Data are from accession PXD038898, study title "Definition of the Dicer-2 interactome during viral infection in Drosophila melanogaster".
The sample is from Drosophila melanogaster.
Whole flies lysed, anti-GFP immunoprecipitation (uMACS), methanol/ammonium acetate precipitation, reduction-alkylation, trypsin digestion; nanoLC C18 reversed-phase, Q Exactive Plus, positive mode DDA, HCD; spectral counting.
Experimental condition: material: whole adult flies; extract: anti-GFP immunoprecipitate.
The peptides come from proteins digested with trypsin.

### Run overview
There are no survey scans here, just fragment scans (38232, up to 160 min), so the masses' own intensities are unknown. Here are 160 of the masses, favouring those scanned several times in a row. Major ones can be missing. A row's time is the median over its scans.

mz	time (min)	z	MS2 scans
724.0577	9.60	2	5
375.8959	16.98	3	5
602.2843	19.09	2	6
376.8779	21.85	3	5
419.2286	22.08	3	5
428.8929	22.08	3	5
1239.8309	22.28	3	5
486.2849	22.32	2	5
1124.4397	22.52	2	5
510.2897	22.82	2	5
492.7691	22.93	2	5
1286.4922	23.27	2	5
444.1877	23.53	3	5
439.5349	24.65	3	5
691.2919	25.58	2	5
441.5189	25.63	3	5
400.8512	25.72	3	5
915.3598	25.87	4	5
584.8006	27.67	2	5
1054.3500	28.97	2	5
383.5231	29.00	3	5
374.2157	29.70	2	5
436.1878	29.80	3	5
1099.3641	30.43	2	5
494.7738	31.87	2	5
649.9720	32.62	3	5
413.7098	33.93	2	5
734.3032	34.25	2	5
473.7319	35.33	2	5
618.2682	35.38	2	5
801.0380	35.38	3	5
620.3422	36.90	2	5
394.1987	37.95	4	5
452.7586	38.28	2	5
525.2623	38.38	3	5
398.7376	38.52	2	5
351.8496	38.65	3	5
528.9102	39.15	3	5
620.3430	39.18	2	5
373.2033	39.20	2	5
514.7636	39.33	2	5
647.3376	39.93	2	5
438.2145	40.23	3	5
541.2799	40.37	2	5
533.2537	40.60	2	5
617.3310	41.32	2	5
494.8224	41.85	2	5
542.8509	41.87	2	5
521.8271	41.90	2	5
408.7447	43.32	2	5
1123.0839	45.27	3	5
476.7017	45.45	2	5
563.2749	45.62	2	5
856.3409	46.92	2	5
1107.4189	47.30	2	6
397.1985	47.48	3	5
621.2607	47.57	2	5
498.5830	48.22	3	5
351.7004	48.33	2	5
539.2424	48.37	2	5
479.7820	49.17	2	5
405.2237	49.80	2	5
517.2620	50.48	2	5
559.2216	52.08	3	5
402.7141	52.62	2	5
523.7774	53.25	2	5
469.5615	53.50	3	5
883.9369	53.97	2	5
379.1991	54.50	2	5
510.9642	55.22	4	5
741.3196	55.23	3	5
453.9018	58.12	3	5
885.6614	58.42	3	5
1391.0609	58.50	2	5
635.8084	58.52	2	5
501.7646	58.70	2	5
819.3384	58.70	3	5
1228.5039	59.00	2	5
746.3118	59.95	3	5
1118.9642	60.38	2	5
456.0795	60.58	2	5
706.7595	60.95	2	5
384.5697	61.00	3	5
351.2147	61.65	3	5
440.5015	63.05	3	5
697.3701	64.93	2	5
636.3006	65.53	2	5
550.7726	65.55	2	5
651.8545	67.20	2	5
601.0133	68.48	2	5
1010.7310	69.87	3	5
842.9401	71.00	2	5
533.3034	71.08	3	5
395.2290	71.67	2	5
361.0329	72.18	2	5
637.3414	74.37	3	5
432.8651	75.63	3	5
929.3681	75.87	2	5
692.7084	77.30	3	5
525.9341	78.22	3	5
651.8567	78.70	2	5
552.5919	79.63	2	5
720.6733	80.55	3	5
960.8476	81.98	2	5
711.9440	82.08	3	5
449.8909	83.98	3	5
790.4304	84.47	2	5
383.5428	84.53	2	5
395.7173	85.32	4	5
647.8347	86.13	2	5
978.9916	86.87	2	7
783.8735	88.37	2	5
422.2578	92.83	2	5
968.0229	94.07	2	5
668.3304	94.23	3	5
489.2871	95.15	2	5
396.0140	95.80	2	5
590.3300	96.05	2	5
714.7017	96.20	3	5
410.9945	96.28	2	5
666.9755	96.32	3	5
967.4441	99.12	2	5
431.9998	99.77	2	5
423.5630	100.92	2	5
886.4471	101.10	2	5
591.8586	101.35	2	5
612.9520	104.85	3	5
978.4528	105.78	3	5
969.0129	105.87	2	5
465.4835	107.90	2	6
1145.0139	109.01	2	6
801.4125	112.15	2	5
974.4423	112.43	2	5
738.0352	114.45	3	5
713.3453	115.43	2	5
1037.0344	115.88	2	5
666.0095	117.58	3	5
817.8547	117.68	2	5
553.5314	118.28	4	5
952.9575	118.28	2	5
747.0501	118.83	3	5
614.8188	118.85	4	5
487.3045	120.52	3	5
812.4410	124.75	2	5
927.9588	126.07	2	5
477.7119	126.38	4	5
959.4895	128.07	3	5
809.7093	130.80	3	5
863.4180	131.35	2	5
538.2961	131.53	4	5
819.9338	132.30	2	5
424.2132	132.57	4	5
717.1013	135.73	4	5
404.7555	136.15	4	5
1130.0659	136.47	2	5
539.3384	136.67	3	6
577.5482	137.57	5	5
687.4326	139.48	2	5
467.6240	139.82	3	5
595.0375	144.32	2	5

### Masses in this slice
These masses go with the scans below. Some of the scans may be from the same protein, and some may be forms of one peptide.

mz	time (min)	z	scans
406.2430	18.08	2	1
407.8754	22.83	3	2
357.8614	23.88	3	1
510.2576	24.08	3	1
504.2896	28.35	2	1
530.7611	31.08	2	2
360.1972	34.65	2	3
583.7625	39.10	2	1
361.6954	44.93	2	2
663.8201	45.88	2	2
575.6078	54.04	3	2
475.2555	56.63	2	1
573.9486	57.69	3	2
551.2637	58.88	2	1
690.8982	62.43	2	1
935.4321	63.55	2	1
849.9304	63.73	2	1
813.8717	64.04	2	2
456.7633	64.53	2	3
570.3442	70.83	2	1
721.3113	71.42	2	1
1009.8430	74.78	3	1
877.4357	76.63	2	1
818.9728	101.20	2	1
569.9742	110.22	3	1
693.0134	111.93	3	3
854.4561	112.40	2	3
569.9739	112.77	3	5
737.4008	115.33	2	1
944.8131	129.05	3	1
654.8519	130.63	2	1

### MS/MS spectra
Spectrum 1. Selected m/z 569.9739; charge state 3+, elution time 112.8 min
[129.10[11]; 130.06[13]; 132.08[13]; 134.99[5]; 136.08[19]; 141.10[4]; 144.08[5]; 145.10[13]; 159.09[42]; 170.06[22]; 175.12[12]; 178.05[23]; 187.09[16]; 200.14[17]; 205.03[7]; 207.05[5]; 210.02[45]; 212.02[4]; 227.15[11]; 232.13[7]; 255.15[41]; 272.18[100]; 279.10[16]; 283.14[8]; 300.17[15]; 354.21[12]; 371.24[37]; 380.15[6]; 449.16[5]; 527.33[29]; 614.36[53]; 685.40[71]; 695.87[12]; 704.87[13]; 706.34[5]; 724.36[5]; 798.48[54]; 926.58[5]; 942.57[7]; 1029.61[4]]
Interpreted peaks: 175.12 y1 +R, 371.24 y3 +VP, 704.87 y11++, 300.17 b2 +WL, 354.21 y3-NH3, 695.87 y11-H2O++, 136.08 immonium Y, 159.09 immonium W
Peptide matches: {"WLQREFYTGRVPR": "probable, 90%"}

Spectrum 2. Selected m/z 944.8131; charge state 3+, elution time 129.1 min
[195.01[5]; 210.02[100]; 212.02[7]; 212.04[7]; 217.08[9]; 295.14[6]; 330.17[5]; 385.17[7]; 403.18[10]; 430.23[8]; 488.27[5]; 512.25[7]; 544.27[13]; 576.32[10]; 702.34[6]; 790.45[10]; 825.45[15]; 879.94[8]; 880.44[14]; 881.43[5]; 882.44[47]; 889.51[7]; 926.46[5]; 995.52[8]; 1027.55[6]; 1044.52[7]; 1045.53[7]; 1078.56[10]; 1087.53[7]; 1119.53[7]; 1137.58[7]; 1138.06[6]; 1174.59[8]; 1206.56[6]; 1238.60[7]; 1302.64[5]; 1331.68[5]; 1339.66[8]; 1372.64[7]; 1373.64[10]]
Interpreted peaks: 882.44 y9, 995.52 y10 +L, 1078.56 b10, 1331.68 b13 +PGV, 1119.53 y24-NH3++
Peptide matches: {"APTPLPLEQMPGVGGGGGGYLPAAQEGGPR at M+1": "uncertain, 60%"}

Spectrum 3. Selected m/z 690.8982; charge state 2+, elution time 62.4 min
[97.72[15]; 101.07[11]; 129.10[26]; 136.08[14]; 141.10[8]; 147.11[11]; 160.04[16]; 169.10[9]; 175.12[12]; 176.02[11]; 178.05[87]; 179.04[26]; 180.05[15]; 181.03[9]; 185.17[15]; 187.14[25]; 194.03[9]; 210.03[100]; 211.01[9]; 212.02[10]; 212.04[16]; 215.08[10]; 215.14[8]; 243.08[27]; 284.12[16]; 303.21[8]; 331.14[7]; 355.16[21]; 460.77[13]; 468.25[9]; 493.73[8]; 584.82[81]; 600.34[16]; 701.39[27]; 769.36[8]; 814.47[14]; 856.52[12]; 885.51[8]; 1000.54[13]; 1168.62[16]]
Interpreted peaks: 175.12 y1 +R, 303.21 y2 +K, 600.34 y5 +PAE, 701.39 y6 +T, 814.47 y7 +I, 885.51 y8 +A, 1000.54 y9 +D, 1168.62 y11 +PA, 584.82 y11++, 185.17 a2, 284.12 internal PAD, 355.16 internal PADA, 468.25 internal PADAI
Peptide matches: {"IVPADAITPAEKR": "secure, 99%"}

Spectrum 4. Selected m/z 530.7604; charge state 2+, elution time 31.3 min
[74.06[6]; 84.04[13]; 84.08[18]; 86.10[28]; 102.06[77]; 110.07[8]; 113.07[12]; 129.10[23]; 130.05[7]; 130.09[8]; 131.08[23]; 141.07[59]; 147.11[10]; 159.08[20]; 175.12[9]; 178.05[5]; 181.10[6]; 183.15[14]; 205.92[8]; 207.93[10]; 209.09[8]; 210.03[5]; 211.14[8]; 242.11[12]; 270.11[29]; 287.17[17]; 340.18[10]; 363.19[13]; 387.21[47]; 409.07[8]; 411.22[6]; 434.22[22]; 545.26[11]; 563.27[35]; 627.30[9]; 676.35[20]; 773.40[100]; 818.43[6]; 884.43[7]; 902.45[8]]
Interpreted peaks: 147.11 y1 +K, 363.19 y3 +SE, 434.22 y4 +A, 563.27 y5 +E, 676.35 y6 +I, 773.40 y7 +P, 387.21 y7++, 902.45 y8 +E, 159.08 b2 +GT, 627.30 b6, 129.10 y1-H2O, 130.09 y1-NH3, 545.26 y5-H2O, 884.43 y8-H2O, 141.07 b2-H2O, 270.11 b3-H2O, 131.08 a2, 183.15 internal PI-CO, 211.14 internal PI, 340.18 internal EPI, 411.22 internal PIEA, 74.06 immonium T, 84.04 immonium E-H2O, 84.08 immonium K-NH3, 86.10 immonium L/I, 102.06 immonium E
Peptide matches: {"GTEPIEASEK": "secure, 99%"}

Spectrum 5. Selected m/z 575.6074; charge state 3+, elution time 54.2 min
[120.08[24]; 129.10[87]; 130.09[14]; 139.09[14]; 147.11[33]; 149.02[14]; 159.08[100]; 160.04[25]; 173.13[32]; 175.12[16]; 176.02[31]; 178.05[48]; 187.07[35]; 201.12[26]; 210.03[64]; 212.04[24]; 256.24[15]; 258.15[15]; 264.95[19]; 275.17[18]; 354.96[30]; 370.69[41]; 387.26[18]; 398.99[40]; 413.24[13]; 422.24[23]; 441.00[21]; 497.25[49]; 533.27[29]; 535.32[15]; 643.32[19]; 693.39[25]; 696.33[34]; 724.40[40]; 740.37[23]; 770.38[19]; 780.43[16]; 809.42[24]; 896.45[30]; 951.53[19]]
Interpreted peaks: 147.11 y1 +K, 275.17 y2 +Q, 422.24 y3 +F, 535.32 y4 +L, 693.39 y6 +GT, 780.43 y7 +S, 187.07 b2 +DA, 129.10 y1-H2O, 130.09 y1-NH3, 258.15 y2-NH3, 159.08 a2, 120.08 immonium F
Peptide matches: {"DANSAKDENSGTLFQK": "probable, 90%"}

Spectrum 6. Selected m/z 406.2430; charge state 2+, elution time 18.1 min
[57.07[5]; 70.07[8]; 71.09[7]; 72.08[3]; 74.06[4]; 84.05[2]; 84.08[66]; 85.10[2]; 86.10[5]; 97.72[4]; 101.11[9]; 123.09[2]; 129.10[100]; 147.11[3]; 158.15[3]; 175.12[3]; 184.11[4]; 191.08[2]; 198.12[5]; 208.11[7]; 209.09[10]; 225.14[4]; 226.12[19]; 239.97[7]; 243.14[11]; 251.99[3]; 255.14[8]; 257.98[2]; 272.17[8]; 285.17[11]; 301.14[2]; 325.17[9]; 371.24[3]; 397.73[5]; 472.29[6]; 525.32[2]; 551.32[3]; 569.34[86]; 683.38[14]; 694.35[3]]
Interpreted peaks: 175.12 y1 +R, 272.17 y2 +P, 371.24 y3 +V, 472.29 y4 +T, 569.34 y5 +P, 285.17 y5++, 683.38 y6 +N, 243.14 b2 +KN, 255.14 y2-NH3, 551.32 y5-H2O, 225.14 b2-H2O, 226.12 b2-NH3, 101.11 a1, 397.73 p-NH3++, 70.07 immonium P, 72.08 immonium V, 74.06 immonium T, 84.08 immonium K-NH3
Peptide matches: {"KNPTVPR": "secure, 99%"}

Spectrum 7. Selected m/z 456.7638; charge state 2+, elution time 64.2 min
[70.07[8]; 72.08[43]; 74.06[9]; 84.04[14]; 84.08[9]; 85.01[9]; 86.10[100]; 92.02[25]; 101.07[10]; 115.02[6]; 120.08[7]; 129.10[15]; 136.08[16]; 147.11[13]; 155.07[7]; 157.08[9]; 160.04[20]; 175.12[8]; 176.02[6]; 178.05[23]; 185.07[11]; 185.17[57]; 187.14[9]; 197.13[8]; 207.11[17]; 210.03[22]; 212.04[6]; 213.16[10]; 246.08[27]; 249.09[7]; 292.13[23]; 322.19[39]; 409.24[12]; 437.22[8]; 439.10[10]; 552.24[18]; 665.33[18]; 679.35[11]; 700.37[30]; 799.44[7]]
Interpreted peaks: 147.11 y1 +K, 409.24 y3 +YV, 700.37 y5 +YQ, 799.44 y6 +V, 213.16 b2 +LV, 129.10 y1-H2O, 185.17 a2, 292.13 internal YQ, 72.08 immonium V, 84.04 immonium Q-NH3, 84.08 immonium K-NH3, 86.10 immonium L/I, 101.07 immonium Q, 136.08 immonium Y
Peptide matches: {"LVYQYVK": "probable, 95%"}

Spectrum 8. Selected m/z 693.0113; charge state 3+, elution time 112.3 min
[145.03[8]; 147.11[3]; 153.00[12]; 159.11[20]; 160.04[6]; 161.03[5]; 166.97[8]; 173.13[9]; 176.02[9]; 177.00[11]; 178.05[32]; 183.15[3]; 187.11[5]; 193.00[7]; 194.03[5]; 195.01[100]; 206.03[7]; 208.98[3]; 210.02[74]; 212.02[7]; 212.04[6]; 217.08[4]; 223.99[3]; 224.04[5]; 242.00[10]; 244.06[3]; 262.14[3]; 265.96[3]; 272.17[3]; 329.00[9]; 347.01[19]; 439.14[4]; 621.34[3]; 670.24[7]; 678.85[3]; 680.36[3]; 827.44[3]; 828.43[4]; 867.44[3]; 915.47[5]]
Interpreted peaks: -
Peptide matches: no reliable match

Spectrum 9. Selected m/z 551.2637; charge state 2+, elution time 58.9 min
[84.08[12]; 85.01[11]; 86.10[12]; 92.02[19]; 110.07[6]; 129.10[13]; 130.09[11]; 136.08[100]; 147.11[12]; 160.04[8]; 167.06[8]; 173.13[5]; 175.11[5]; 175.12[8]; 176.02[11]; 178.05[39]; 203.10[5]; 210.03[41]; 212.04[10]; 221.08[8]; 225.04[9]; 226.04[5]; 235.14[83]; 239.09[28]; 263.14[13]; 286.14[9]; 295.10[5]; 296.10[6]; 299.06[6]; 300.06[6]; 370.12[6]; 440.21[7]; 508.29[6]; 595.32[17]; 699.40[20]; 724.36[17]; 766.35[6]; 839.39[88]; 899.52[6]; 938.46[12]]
Interpreted peaks: 175.12 y1 +R, 508.29 y4 +AVY, 595.32 y5 +S, 724.36 y6 +E, 839.39 y7 +D, 938.46 y8 +V, 263.14 b2 +YV, 235.14 a2, 136.08 immonium Y
Peptide matches: {"YVDESAVYR": "secure, 99%"}

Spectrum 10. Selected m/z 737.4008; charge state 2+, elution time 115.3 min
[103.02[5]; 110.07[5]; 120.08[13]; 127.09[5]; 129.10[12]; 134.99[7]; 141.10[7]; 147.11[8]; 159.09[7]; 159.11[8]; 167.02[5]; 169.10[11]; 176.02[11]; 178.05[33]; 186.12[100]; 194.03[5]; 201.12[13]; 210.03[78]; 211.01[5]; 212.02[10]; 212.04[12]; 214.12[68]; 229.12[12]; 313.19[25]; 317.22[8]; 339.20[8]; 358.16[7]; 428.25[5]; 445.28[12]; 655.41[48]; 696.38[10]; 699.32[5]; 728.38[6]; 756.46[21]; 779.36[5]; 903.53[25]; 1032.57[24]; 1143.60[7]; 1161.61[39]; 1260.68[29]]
Interpreted peaks: 147.11 y1 +K, 317.22 y3 +GL, 445.28 y4 +Q, 655.41 y6 +PI, 756.46 y7 +T, 903.53 y8 +F, 1032.57 y9 +E, 1161.61 y10 +E, 1260.68 y11 +V, 214.12 b2 +NV, 313.19 b3 +V, 129.10 y1-H2O, 428.25 y4-NH3, 1143.60 y10-H2O, 186.12 a2, 201.12 internal VE-CO, 229.12 internal VE, 339.20 internal PIQ, 358.16 internal VEE, 120.08 immonium F
Peptide matches: {"NVVEEFTPIQGLK": "secure, 99%"}

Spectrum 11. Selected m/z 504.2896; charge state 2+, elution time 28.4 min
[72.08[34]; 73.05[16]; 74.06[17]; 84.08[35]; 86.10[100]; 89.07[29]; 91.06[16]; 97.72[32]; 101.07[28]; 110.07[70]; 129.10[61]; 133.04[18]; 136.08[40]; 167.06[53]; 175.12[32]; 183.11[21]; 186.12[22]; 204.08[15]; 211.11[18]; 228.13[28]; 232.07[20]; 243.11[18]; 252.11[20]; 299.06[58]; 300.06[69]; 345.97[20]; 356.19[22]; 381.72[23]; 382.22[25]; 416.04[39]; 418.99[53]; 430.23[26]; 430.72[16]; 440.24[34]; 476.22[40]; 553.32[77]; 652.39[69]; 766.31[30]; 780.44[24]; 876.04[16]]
Interpreted peaks: 175.12 y1 +R, 440.24 y3 +QH, 553.32 y4 +I, 652.39 y5 +V, 780.44 y6 +Q, 228.13 b2 +LN, 356.19 b3 +Q, 382.22 y6-NH3++, 211.11 b2-NH3, 72.08 immonium V, 86.10 immonium L/I, 101.07 immonium Q, 110.07 immonium H
Peptide matches: {"LNQVIQHR": "secure, 99%"}

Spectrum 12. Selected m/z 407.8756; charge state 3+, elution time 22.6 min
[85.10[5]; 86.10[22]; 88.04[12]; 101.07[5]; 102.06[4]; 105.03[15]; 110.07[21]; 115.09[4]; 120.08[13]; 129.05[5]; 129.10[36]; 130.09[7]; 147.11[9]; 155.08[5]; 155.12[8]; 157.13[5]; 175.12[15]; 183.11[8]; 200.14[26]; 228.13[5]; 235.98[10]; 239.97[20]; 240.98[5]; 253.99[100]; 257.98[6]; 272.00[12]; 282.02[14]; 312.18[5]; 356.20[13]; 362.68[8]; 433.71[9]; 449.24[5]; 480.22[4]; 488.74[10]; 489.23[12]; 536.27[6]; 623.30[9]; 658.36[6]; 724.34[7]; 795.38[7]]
Interpreted peaks: 175.12 y1 +R, 312.18 y2 +H, 449.24 y3 +H, 536.27 y4 +S, 623.30 y5 +S, 724.34 y6 +T, 362.68 y6++, 795.38 y7 +A, 433.71 y8++ +A, 228.13 b2 +NL, 488.74 y9-H2O++, 489.23 y9-NH3++, 200.14 a2, 86.10 immonium L/I, 101.07 immonium Q, 110.07 immonium H
Peptide matches: {"NLQAATSSHHR": "secure, 99%"}

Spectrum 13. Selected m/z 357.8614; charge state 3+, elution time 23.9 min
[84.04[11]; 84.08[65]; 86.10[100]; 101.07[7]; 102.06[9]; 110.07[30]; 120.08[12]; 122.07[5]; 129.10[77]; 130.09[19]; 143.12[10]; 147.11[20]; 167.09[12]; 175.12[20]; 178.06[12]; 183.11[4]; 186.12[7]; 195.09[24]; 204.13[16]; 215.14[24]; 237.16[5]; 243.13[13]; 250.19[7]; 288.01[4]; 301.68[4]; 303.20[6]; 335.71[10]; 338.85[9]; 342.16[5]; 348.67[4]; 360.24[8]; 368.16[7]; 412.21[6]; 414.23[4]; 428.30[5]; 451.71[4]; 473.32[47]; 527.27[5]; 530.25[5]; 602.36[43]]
Interpreted peaks: 147.11 y1 +K, 204.13 y2 +G, 303.20 y3 +V, 338.85 y9+++, 195.09 b2 +GH, 342.16 b3 +F, 527.27 b5 +KG, 129.10 y1-H2O, 130.09 y1-NH3, 186.12 y2-H2O, 414.23 y4-NH3, 167.09 a2, 84.04 immonium Q-NH3, 84.08 immonium K-NH3, 101.07 immonium Q, 110.07 immonium H, 120.08 immonium F
Peptide matches: {"GHFKGNQVGK": "secure, 99%"}

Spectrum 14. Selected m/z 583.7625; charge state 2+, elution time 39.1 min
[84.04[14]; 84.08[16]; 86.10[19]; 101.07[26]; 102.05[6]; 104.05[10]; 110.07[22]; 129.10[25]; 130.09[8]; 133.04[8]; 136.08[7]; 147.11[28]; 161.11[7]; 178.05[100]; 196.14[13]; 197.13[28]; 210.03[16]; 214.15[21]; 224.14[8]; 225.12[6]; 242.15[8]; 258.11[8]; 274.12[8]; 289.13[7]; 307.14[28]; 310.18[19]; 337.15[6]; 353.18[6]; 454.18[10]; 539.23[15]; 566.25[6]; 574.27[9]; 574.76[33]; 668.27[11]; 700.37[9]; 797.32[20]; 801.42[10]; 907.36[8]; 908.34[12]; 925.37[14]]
Interpreted peaks: 147.11 y1 +K, 307.14 y2 +C[Carbamidomethyl], 539.23 y4 +TM, 668.27 y5 +E, 797.32 y6 +E, 925.37 y7 +Q, 242.15 b2 +QL, 129.10 y1-H2O, 130.09 y1-NH3, 289.13 y2-H2O, 907.36 y7-H2O, 908.34 y7-NH3, 454.18 y7-H2O++, 224.14 b2-H2O, 225.12 b2-NH3, 353.18 b3-NH3, 101.07 a1, 214.15 a2, 574.76 p-H2O++, 258.11 internal QE, 84.04 immonium E-H2O, 84.08 immonium K-NH3, 86.10 immonium L/I, 102.05 immonium E, 104.05 immonium M, 133.04 immonium C(cam)
Peptide matches: {"QLQEETMC[Carbamidomethyl]K": "secure, 99%"}

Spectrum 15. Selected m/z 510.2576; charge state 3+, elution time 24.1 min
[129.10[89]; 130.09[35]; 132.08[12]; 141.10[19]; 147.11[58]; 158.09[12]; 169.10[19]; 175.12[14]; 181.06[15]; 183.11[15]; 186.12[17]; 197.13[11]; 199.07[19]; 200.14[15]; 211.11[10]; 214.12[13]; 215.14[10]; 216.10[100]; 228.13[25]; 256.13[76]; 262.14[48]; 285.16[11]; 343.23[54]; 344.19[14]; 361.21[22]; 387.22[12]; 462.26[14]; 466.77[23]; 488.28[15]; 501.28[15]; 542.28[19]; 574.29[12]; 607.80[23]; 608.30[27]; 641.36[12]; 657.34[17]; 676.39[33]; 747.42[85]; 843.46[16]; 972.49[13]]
Interpreted peaks: 147.11 y1 +K, 343.23 y3 +PV, 843.46 y7, 972.49 y8 +E, 607.80 y10++ +NQ, 657.34 y11++ +V, 216.10 b2 +SQ, 129.10 y1-H2O, 130.09 y1-NH3, 542.28 y9-NH3++, 199.07 b2-NH3, 608.30 y10++ isotope
Peptide matches: {"SQVNQEDQEKPVK": "secure, 99%"}

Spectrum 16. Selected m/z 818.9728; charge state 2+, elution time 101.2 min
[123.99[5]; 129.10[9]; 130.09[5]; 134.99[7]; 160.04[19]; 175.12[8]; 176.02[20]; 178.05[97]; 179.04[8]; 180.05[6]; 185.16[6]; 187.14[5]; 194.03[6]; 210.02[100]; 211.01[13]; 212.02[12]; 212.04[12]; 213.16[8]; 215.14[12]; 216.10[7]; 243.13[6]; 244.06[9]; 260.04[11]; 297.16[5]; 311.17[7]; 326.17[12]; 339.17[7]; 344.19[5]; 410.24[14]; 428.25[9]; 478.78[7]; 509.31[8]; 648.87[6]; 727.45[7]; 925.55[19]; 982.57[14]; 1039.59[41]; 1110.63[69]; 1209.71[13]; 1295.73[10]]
Interpreted peaks: 175.12 y1 +R, 727.45 y6, 925.55 y8 +PT, 982.57 y9 +G, 1039.59 y10 +G, 1110.63 y11 +A, 213.16 b2 +VL, 428.25 b4 +NT, 410.24 b4-H2O, 509.31 b5-H2O, 185.16 a2
Peptide matches: {"VLNTVAGGPTPTQLLR": "secure, 99%"}

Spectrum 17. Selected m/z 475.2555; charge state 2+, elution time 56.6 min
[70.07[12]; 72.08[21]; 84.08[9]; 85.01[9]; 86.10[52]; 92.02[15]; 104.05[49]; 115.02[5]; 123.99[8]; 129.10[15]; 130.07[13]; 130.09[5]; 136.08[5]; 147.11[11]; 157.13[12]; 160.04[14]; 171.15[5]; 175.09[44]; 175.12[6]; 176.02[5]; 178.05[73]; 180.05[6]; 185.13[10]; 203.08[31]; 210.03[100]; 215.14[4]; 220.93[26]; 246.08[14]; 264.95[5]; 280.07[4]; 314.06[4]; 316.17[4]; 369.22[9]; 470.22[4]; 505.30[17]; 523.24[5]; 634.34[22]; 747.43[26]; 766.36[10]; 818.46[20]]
Interpreted peaks: 147.11 y1 +K, 505.30 y5, 634.34 y6 +E, 747.43 y7 +L, 818.46 y8 +A, 203.08 b2 +MA, 316.17 b3 +L, 129.10 y1-H2O, 130.09 y1-NH3, 175.09 a2, 84.08 immonium K-NH3, 86.10 immonium L/I, 104.05 immonium M
Peptide matches: {"MALEGSTIK": "secure, 99%"}

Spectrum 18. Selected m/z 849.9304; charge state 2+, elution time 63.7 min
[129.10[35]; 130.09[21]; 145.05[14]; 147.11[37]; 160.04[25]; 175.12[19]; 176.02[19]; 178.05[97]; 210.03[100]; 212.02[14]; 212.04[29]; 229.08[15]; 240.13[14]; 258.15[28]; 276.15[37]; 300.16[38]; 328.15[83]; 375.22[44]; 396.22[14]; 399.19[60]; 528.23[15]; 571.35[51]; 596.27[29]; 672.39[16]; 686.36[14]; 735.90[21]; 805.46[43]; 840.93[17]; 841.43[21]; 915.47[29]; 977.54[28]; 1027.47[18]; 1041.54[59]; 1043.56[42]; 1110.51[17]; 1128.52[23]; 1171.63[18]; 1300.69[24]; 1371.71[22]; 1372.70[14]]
Interpreted peaks: 147.11 y1 +K, 276.15 y2 +E, 375.22 y3 +V, 571.35 y5 +PV, 672.39 y6 +T, 915.47 y8 +NE, 1043.56 y9 +K, 1171.63 y10 +Q, 1300.69 y11 +E, 1371.71 y12 +A, 686.36 y12++, 735.90 y13++ +V, 229.08 b2 +[Acetyl]-AD, 328.15 b3 +V, 399.19 b4 +A, 528.23 b5 +E, 1027.47 b9, 1128.52 b10 +T, 129.10 y1-H2O, 130.09 y1-NH3, 258.15 y2-H2O, 1110.51 b10-H2O, 300.16 a3, 840.93 p-H2O++, 841.43 p-NH3++
Peptide matches: {"[Acetyl]-ADVAEQKNETPVVEK": "secure, 99%"}

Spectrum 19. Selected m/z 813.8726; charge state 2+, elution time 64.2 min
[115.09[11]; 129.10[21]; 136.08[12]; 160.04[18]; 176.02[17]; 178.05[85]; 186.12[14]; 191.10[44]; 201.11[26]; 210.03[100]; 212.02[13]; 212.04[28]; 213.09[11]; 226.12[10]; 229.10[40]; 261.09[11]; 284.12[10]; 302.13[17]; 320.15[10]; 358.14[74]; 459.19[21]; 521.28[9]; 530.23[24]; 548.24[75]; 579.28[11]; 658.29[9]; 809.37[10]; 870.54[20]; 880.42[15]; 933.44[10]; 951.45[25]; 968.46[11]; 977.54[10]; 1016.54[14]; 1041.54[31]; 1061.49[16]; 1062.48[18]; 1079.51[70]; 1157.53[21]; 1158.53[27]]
Interpreted peaks: 191.10 y2 +TA, 320.15 y3 +E, 548.24 y5 +PM, 186.12 b2 +GK, 579.28 b5 +YTE, 809.37 b7 +ET, 880.42 b8 +A, 951.45 b9 +A, 1079.51 b10 +Q, 302.13 y3-H2O, 530.23 y5-H2O, 658.29 y6-H2O, 933.44 b9-H2O, 1061.49 b10-H2O, 1062.48 b10-NH3, 1158.53 b11-H2O, 201.11 internal PM-CO, 226.12 internal QP, 229.10 internal PM, 261.09 internal ME, 358.14 internal PME, 459.19 internal PMET, 136.08 immonium Y
Peptide matches: {"GKYTEETAAQPMETA": "secure, 99%"}

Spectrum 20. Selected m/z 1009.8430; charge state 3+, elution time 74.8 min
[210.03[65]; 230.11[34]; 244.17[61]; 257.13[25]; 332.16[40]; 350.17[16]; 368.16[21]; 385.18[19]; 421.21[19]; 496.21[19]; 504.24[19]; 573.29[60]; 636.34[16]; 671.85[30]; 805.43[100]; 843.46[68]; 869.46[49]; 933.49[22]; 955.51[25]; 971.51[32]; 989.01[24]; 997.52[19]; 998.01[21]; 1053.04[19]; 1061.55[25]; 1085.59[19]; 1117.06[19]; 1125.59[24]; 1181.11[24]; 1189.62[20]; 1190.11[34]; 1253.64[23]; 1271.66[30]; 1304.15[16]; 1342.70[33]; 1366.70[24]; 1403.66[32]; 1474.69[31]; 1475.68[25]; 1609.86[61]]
Interpreted peaks: 244.17 y2 +PK, 843.46 y9, 1085.59 y11 +NK, 1271.66 y13 +GE, 636.34 y13++, 1342.70 y14 +A, 671.85 y14++, 1609.86 y17 +PAV, 805.43 y17++, 869.46 y19++ +GA, 933.49 y20++ +Q, 997.52 y21++ +Q, 1061.55 y22++ +Q, 1125.59 y23++ +Q, 1253.64 y25++ +QQ, 1304.15 y26++ +T, 350.17 b3 +TTF, 421.21 b4 +A, 989.01 y21-NH3++, 1053.04 y22-NH3++, 1117.06 y23-NH3++, 332.16 b3-H2O, 504.24 b5-H2O, 257.13 internal QQ, 385.18 internal QQQ
Peptide matches: {"TTFATQQQQQQGAPAVAGENKPSGTSGLPK": "secure, 99%"}
Further peaks fit a co-eluting peptide: TQTDVASEDTPTSLPEAEK (2+), giving 230.11 b2, 573.29 y5, 971.51 y9, 1403.66 y13, 1474.69 y14

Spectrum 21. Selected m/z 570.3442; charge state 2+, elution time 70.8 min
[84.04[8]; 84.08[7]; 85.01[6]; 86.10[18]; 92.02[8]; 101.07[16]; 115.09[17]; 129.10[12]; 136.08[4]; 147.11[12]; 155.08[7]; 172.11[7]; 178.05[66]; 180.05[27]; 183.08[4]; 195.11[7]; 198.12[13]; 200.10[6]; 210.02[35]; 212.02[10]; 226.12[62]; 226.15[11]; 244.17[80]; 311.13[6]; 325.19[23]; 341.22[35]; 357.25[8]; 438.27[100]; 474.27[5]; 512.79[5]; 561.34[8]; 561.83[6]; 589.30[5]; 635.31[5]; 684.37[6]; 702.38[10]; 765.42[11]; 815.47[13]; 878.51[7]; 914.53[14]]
Interpreted peaks: 147.11 y1 +K, 244.17 y2 +P, 357.25 y3 +I, 200.10 b2 +QA, 129.10 y1-H2O, 183.08 b2-NH3, 311.13 b3-NH3, 765.42 b7-H2O, 878.51 b8-H2O, 101.07 a1, 172.11 a2, 561.34 p-H2O++, 561.83 p-NH3++, 84.04 immonium Q-NH3, 84.08 immonium K-NH3, 86.10 immonium L/I
Peptide matches: {"QAQQTLLIPK": "probable, 90%"}

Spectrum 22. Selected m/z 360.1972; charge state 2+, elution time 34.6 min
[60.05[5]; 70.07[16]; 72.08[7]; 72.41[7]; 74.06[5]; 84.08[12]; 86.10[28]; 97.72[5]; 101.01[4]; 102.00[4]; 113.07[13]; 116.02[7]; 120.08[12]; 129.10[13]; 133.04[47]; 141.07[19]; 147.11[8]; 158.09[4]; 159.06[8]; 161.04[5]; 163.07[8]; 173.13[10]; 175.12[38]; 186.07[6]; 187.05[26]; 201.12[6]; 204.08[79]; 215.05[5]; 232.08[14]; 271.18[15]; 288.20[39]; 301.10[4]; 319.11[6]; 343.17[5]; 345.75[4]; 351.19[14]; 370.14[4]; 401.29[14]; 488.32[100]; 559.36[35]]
Interpreted peaks: 147.11 y1 +K, 488.32 y5, 559.36 y6 +A, 232.08 b2 +C[Carbamidomethyl]A, 129.10 y1-H2O, 133.04 a1, 204.08 a2, 351.19 p-H2O++, 72.08 immonium V, 84.08 immonium K-NH3
Peptide matches: {"C[Carbamidomethyl]AKGGVK": "favoured, 75%"}

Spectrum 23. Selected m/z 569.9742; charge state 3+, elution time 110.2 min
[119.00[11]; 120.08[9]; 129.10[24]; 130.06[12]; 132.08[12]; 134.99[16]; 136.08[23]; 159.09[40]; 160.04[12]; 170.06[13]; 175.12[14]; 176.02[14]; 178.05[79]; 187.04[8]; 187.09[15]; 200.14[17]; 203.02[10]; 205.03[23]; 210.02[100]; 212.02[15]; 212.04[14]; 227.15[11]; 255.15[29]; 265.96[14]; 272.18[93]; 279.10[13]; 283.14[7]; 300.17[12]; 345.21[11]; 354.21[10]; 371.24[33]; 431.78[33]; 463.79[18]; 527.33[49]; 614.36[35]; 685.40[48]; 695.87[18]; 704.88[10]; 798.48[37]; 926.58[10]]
The same precursor as scan 1, but 3 min earlier. The peaks in common include that scan's b2, y1, y3 and y11++.
Interpreted peaks: 175.12 y1 +R, 272.18 y2 +P, 371.24 y3 +V, 704.88 y11++, 300.17 b2 +WL, 255.15 y2-NH3, 354.21 y3-NH3, 695.87 y11-H2O++, 120.08 immonium F, 136.08 immonium Y, 159.09 immonium W
Peptide matches: {"WLQREFYTGRVPR": "probable, 90%"}

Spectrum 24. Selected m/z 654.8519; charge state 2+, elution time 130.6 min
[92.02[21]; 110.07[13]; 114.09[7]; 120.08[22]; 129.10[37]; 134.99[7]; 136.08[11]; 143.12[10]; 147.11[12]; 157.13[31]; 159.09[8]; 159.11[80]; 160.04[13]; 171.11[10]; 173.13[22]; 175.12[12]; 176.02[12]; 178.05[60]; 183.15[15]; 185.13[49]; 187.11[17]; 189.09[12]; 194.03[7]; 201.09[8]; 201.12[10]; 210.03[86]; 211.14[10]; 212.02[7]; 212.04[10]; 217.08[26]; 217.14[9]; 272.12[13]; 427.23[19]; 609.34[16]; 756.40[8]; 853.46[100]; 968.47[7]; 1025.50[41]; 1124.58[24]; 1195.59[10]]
Interpreted peaks: 175.12 y1 +R, 609.34 y5, 756.40 y6 +F, 853.46 y7 +P, 427.23 y7++, 1025.50 y9 +GD, 1124.58 y10 +V, 185.13 b2 +IA, 157.13 a2, 272.12 internal VGD, 120.08 immonium F
Peptide matches: {"IAVGDPFSLSFR": "secure, 99%"}

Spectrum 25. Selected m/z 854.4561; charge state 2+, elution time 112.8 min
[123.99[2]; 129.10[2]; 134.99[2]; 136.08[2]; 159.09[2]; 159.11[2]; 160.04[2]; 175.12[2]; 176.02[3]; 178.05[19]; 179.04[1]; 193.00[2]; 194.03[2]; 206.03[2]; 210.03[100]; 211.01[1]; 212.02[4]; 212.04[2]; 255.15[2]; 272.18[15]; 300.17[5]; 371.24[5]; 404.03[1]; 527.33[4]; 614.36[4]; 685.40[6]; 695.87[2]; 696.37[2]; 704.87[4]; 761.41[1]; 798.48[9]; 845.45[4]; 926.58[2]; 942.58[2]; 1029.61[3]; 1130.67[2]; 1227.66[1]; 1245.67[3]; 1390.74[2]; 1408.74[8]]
The same neutral mass as scan 1, at another charge and at about the same time. Recurring here: scan 1's b2, y1, y3 and y11++.
Interpreted peaks: 175.12 y1 +R, 371.24 y3 +VP, 1408.74 y11, 704.87 y11++, 761.41 y12++ +L, 300.17 b2 +WL, 1390.74 y11-H2O, 695.87 y11-H2O++, 845.45 p-H2O++, 136.08 immonium Y, 159.09 immonium W, 696.37 y11-H2O++ isotope
Peptide matches: {"WLQREFYTGRVPR": "secure, 99%"}

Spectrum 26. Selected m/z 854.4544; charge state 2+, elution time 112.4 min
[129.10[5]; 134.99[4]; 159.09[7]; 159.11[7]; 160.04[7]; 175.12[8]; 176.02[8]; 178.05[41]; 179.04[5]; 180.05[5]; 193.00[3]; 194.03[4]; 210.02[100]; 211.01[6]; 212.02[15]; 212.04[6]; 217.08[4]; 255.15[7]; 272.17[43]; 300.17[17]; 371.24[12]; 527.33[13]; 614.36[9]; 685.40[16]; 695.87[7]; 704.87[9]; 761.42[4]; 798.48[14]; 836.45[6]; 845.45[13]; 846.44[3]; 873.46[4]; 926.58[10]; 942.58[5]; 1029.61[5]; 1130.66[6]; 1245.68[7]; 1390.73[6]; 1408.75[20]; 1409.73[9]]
The same precursor as scan 25 and at about the same time. Shared peaks include scan 25's b2, y1, y3, y11, y11++ and y12++.
Interpreted peaks: 175.12 y1 +R, 272.17 y2 +P, 371.24 y3 +V, 527.33 y4 +R, 685.40 y6 +TG, 1408.75 y11, 704.87 y11++, 761.42 y12++ +L, 300.17 b2 +WL, 255.15 y2-NH3, 1390.73 y11-H2O, 695.87 y11-H2O++, 845.45 p-H2O++, 159.09 immonium W
Peptide matches: {"WLQREFYTGRVPR": "secure, 98%"}

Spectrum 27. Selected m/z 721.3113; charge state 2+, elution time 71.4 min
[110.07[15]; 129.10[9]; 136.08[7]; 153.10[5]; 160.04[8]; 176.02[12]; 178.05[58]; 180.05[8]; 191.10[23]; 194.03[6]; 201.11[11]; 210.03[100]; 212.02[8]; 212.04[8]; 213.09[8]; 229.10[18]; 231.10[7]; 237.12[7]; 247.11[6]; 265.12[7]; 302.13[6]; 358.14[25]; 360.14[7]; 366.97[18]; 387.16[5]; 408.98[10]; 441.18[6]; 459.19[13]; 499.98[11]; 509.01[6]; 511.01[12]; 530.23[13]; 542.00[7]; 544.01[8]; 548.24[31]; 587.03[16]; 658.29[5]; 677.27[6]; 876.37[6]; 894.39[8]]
Relative to scan 19, this peptide measures about 185.12 Da lighter. The peaks in common include scan 19's y2 and y5. Shifted by that mass: scan 19's b10 to 894.39 (b8 here).
Interpreted peaks: 191.10 y2 +TA, 548.24 y5 +PME, 265.12 b2 +YT, 894.39 b8, 302.13 y3-H2O, 530.23 y5-H2O, 658.29 y6-H2O, 247.11 b2-H2O, 677.27 b6-H2O, 876.37 b8-H2O, 237.12 a2, 358.14 internal PME, 360.14 internal TEE, 459.19 internal PMET, 136.08 immonium Y
Peptide matches: {"YTEETAAQPMETA": "probable, 90%"}

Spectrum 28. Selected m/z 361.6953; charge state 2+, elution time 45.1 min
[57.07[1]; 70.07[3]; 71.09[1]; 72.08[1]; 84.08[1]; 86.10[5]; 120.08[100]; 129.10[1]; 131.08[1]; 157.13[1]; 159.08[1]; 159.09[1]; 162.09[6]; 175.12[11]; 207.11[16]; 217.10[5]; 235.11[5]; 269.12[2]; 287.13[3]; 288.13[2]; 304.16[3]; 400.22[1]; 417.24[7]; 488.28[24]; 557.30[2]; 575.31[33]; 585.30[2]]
Interpreted peaks: 488.28 y5, 575.31 y6 +S, 235.11 b2 +FS, 129.10 y1-H2O, 557.30 y6-H2O, 217.10 b2-H2O, 207.11 a2, 84.08 immonium K-NH3, 86.10 immonium L/I, 120.08 immonium F
Peptide matches: {"FSNLGGK": "favoured, 70%"}

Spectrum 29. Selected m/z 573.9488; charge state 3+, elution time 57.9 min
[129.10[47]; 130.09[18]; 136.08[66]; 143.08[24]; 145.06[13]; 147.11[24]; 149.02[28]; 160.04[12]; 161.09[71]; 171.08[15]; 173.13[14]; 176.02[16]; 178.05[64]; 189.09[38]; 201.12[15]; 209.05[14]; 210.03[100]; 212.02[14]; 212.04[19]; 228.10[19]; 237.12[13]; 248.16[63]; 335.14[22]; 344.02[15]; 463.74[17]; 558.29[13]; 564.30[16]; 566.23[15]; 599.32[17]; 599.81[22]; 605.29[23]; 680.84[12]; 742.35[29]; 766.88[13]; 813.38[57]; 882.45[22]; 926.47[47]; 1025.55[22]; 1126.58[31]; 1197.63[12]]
Interpreted peaks: 147.11 y1 +K, 248.16 y2 +T, 605.29 y5 +NQD, 742.35 y6 +H, 813.38 y7 +A, 926.47 y8 +I, 463.74 y8++, 1025.55 y9 +V, 1126.58 y10 +T, 1197.63 y11 +A, 599.32 y11++, 680.84 y12++ +Y, 189.09 b2 +TS, 558.29 b11++, 129.10 y1-H2O, 130.09 y1-NH3, 237.12 y4-H2O++, 171.08 b2-H2O, 228.10 b3-H2O, 161.09 a2, 145.06 internal SG, 173.13 internal TV-CO, 201.12 internal TV, 335.14 internal GNY, 136.08 immonium Y, 599.81 y11++ isotope
Peptide matches: {"TSGNYATVIAHNQDTK": "secure, 99%"}

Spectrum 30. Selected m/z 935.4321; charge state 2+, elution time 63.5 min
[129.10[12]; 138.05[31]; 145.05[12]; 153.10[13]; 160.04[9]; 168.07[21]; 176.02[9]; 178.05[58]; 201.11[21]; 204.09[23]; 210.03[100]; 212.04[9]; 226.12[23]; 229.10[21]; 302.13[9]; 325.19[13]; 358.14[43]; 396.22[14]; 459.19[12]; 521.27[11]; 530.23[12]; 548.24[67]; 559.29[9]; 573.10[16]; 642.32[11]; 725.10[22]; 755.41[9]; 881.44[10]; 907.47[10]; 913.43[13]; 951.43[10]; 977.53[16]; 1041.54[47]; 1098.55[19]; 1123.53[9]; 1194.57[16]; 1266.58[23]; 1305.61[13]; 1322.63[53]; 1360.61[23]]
Relative to scan 19, this peptide measures about 243.12 Da heavier. The peaks in common include that scan's y5. Shifted by that mass: that scan's b8 to 1123.53 (b10 here), b9 to 1194.57 (b11 here), b10 to 1322.63 (b12 here).
Interpreted peaks: 548.24 y5, 951.43 b8, 1123.53 b10 +TA, 1194.57 b11 +A, 1322.63 b12 +Q, 302.13 y3-H2O, 530.23 y5-H2O, 226.12 b2-H2O, 1305.61 b12-NH3, 358.14 internal PME, 459.19 internal PMET
Peptide matches: {"DKGKYTEETAAQPMETA": "probable, 90%"}

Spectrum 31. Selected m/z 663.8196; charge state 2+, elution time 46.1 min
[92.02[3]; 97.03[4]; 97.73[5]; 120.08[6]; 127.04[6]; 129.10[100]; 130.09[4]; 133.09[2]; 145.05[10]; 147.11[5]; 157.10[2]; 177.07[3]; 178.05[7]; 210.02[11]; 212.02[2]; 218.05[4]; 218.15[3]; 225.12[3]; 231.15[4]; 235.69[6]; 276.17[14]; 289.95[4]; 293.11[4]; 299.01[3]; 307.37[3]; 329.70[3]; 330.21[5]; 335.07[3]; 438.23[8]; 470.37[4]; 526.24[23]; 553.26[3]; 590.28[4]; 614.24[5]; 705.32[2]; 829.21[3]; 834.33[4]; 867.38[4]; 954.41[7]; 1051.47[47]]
Interpreted peaks: 147.11 y1 +K, 218.15 y2 +A, 438.23 y4 +GY, 553.26 y5 +D, 867.38 y8 +DQA, 954.41 y9 +S, 1051.47 y10 +P, 526.24 y10++, 590.28 y11++ +K, 276.17 b2 +FK, 129.10 y1-H2O, 130.09 y1-NH3, 614.24 internal PSDQAD, 120.08 immonium F
Peptide matches: {"FKPSDQADGYAK": "secure, 99%"}

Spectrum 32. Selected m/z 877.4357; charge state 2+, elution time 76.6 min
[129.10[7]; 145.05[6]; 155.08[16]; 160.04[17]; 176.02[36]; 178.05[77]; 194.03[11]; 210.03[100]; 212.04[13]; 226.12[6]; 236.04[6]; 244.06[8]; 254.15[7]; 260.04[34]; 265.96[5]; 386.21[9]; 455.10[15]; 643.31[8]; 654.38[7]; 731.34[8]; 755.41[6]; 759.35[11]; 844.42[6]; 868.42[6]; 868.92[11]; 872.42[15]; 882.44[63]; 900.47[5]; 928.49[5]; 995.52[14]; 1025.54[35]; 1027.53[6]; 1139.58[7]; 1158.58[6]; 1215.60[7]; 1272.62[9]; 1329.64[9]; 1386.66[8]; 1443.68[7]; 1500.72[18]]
Interpreted peaks: 386.21 y4, 643.31 y6 +QE, 882.44 y9 +PAA, 995.52 y10 +L, 1158.58 y11 +Y, 1215.60 y12 +G, 1272.62 y13 +G, 1329.64 y14 +G, 1386.66 y15 +G, 1443.68 y16 +G, 1500.72 y17 +G, 155.08 b2 +PG, 254.15 b3 +V, 759.35 b10, 872.42 b11 +L, 731.34 a10, 844.42 a11, 868.42 p-H2O++, 868.92 p-NH3++
Peptide matches: {"PGVGGGGGGYLPAAQEGGPR": "secure, 99%"}

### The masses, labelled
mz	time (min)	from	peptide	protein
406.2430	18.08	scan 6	KNPTVPR	RpL34b
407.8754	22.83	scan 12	NLQAATSSHHR	Very long-chain specific acyl-CoA dehydrogenase, mitochondrial (C9QPI7)
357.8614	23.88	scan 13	GHFKGNQVGK	RpL26
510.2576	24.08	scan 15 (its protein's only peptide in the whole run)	SQVNQEDQEKPVK	Claspin (rests on one peptide)
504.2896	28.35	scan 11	LNQVIQHR	MED14
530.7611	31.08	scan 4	GTEPIEASEK	Strn-Mlck
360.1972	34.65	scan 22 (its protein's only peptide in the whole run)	C[Carbamidomethyl]AKGGVK (uncertain)	zyd, if the peptide is right (rests on one peptide)
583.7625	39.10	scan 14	QLQEETMC[Carbamidomethyl]K	qkr58E-1
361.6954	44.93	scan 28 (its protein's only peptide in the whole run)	FSNLGGK (uncertain)	YME1L, if the peptide is right (rests on one peptide)
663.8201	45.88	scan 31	FKPSDQADGYAK	Strn-Mlck
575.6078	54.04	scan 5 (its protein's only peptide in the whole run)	DANSAKDENSGTLFQK	MED6 (rests on one peptide)
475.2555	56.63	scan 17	MALEGSTIK	Strn-Mlck
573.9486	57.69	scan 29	TSGNYATVIAHNQDTK	RpL8
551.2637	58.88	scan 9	YVDESAVYR	MED14
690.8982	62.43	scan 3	IVPADAITPAEKR	MED14
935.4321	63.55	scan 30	DKGKYTEETAAQPMETA	RpL26
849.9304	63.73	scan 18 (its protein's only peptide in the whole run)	[Acetyl]-ADVAEQKNETPVVEK	Df31 (rests on one peptide)
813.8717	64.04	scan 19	GKYTEETAAQPMETA	RpL26
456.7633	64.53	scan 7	LVYQYVK	RpL34b
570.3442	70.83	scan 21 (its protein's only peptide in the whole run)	QAQQTLLIPK	Uncharacterized protein, isoform A (Q9VKQ2) (rests on one peptide)
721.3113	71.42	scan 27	YTEETAAQPMETA	RpL26
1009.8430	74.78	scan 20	TTFATQQQQQQGAPAVAGENKPSGTSGLPK	MED14
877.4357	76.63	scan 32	PGVGGGGGGYLPAAQEGGPR	MED14
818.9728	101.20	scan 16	VLNTVAGGPTPTQLLR	Obsc
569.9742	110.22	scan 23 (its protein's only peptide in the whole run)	WLQREFYTGRVPR	Sirt1 (rests on one peptide)
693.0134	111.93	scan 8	unknown	-
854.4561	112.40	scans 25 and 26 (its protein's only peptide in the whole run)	WLQREFYTGRVPR	Sirt1 (rests on one peptide)
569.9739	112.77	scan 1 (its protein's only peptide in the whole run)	WLQREFYTGRVPR	Sirt1 (rests on one peptide)
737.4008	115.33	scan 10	NVVEEFTPIQGLK	MED14
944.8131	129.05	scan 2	APTPLPLEQMPGVGGGGGGYLPAAQEGGPR at M+1 (uncertain)	MED14, if the peptide is right
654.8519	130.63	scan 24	IAVGDPFSLSFR	Strn-Mlck

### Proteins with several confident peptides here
- Scans 3, 9, 10, 11, 20 and 32: 6 peptides of Mediator of RNA polymerase II transcription subunit 14 (MED14, Q9W0P8). These scans cover residues 12-31, 163-175, 181-188, 697-726, 977-989 and 995-1003 of its 1553 residues. Scan 2 may belong here too.
- Scans 4, 17, 24 and 31: 4 peptides of Stretchin-Mlck, isoform R (Strn-Mlck, A1ZA73). These scans cover residues 725-733, 1644-1665 and 1832-1843 of its 1918 residues.
- Scans 6 and 7: 2 peptides of Large ribosomal subunit protein eL34 (RpL34b, Q9VHE5). These scans cover residues 30-43 of its 168 residues.
- Scans 13, 19, 27 and 30: 4 peptides of GEO07453p1 (RpL26, Q9VVU2). These scans cover residues 60-69 and 133-149 of its 149 residues.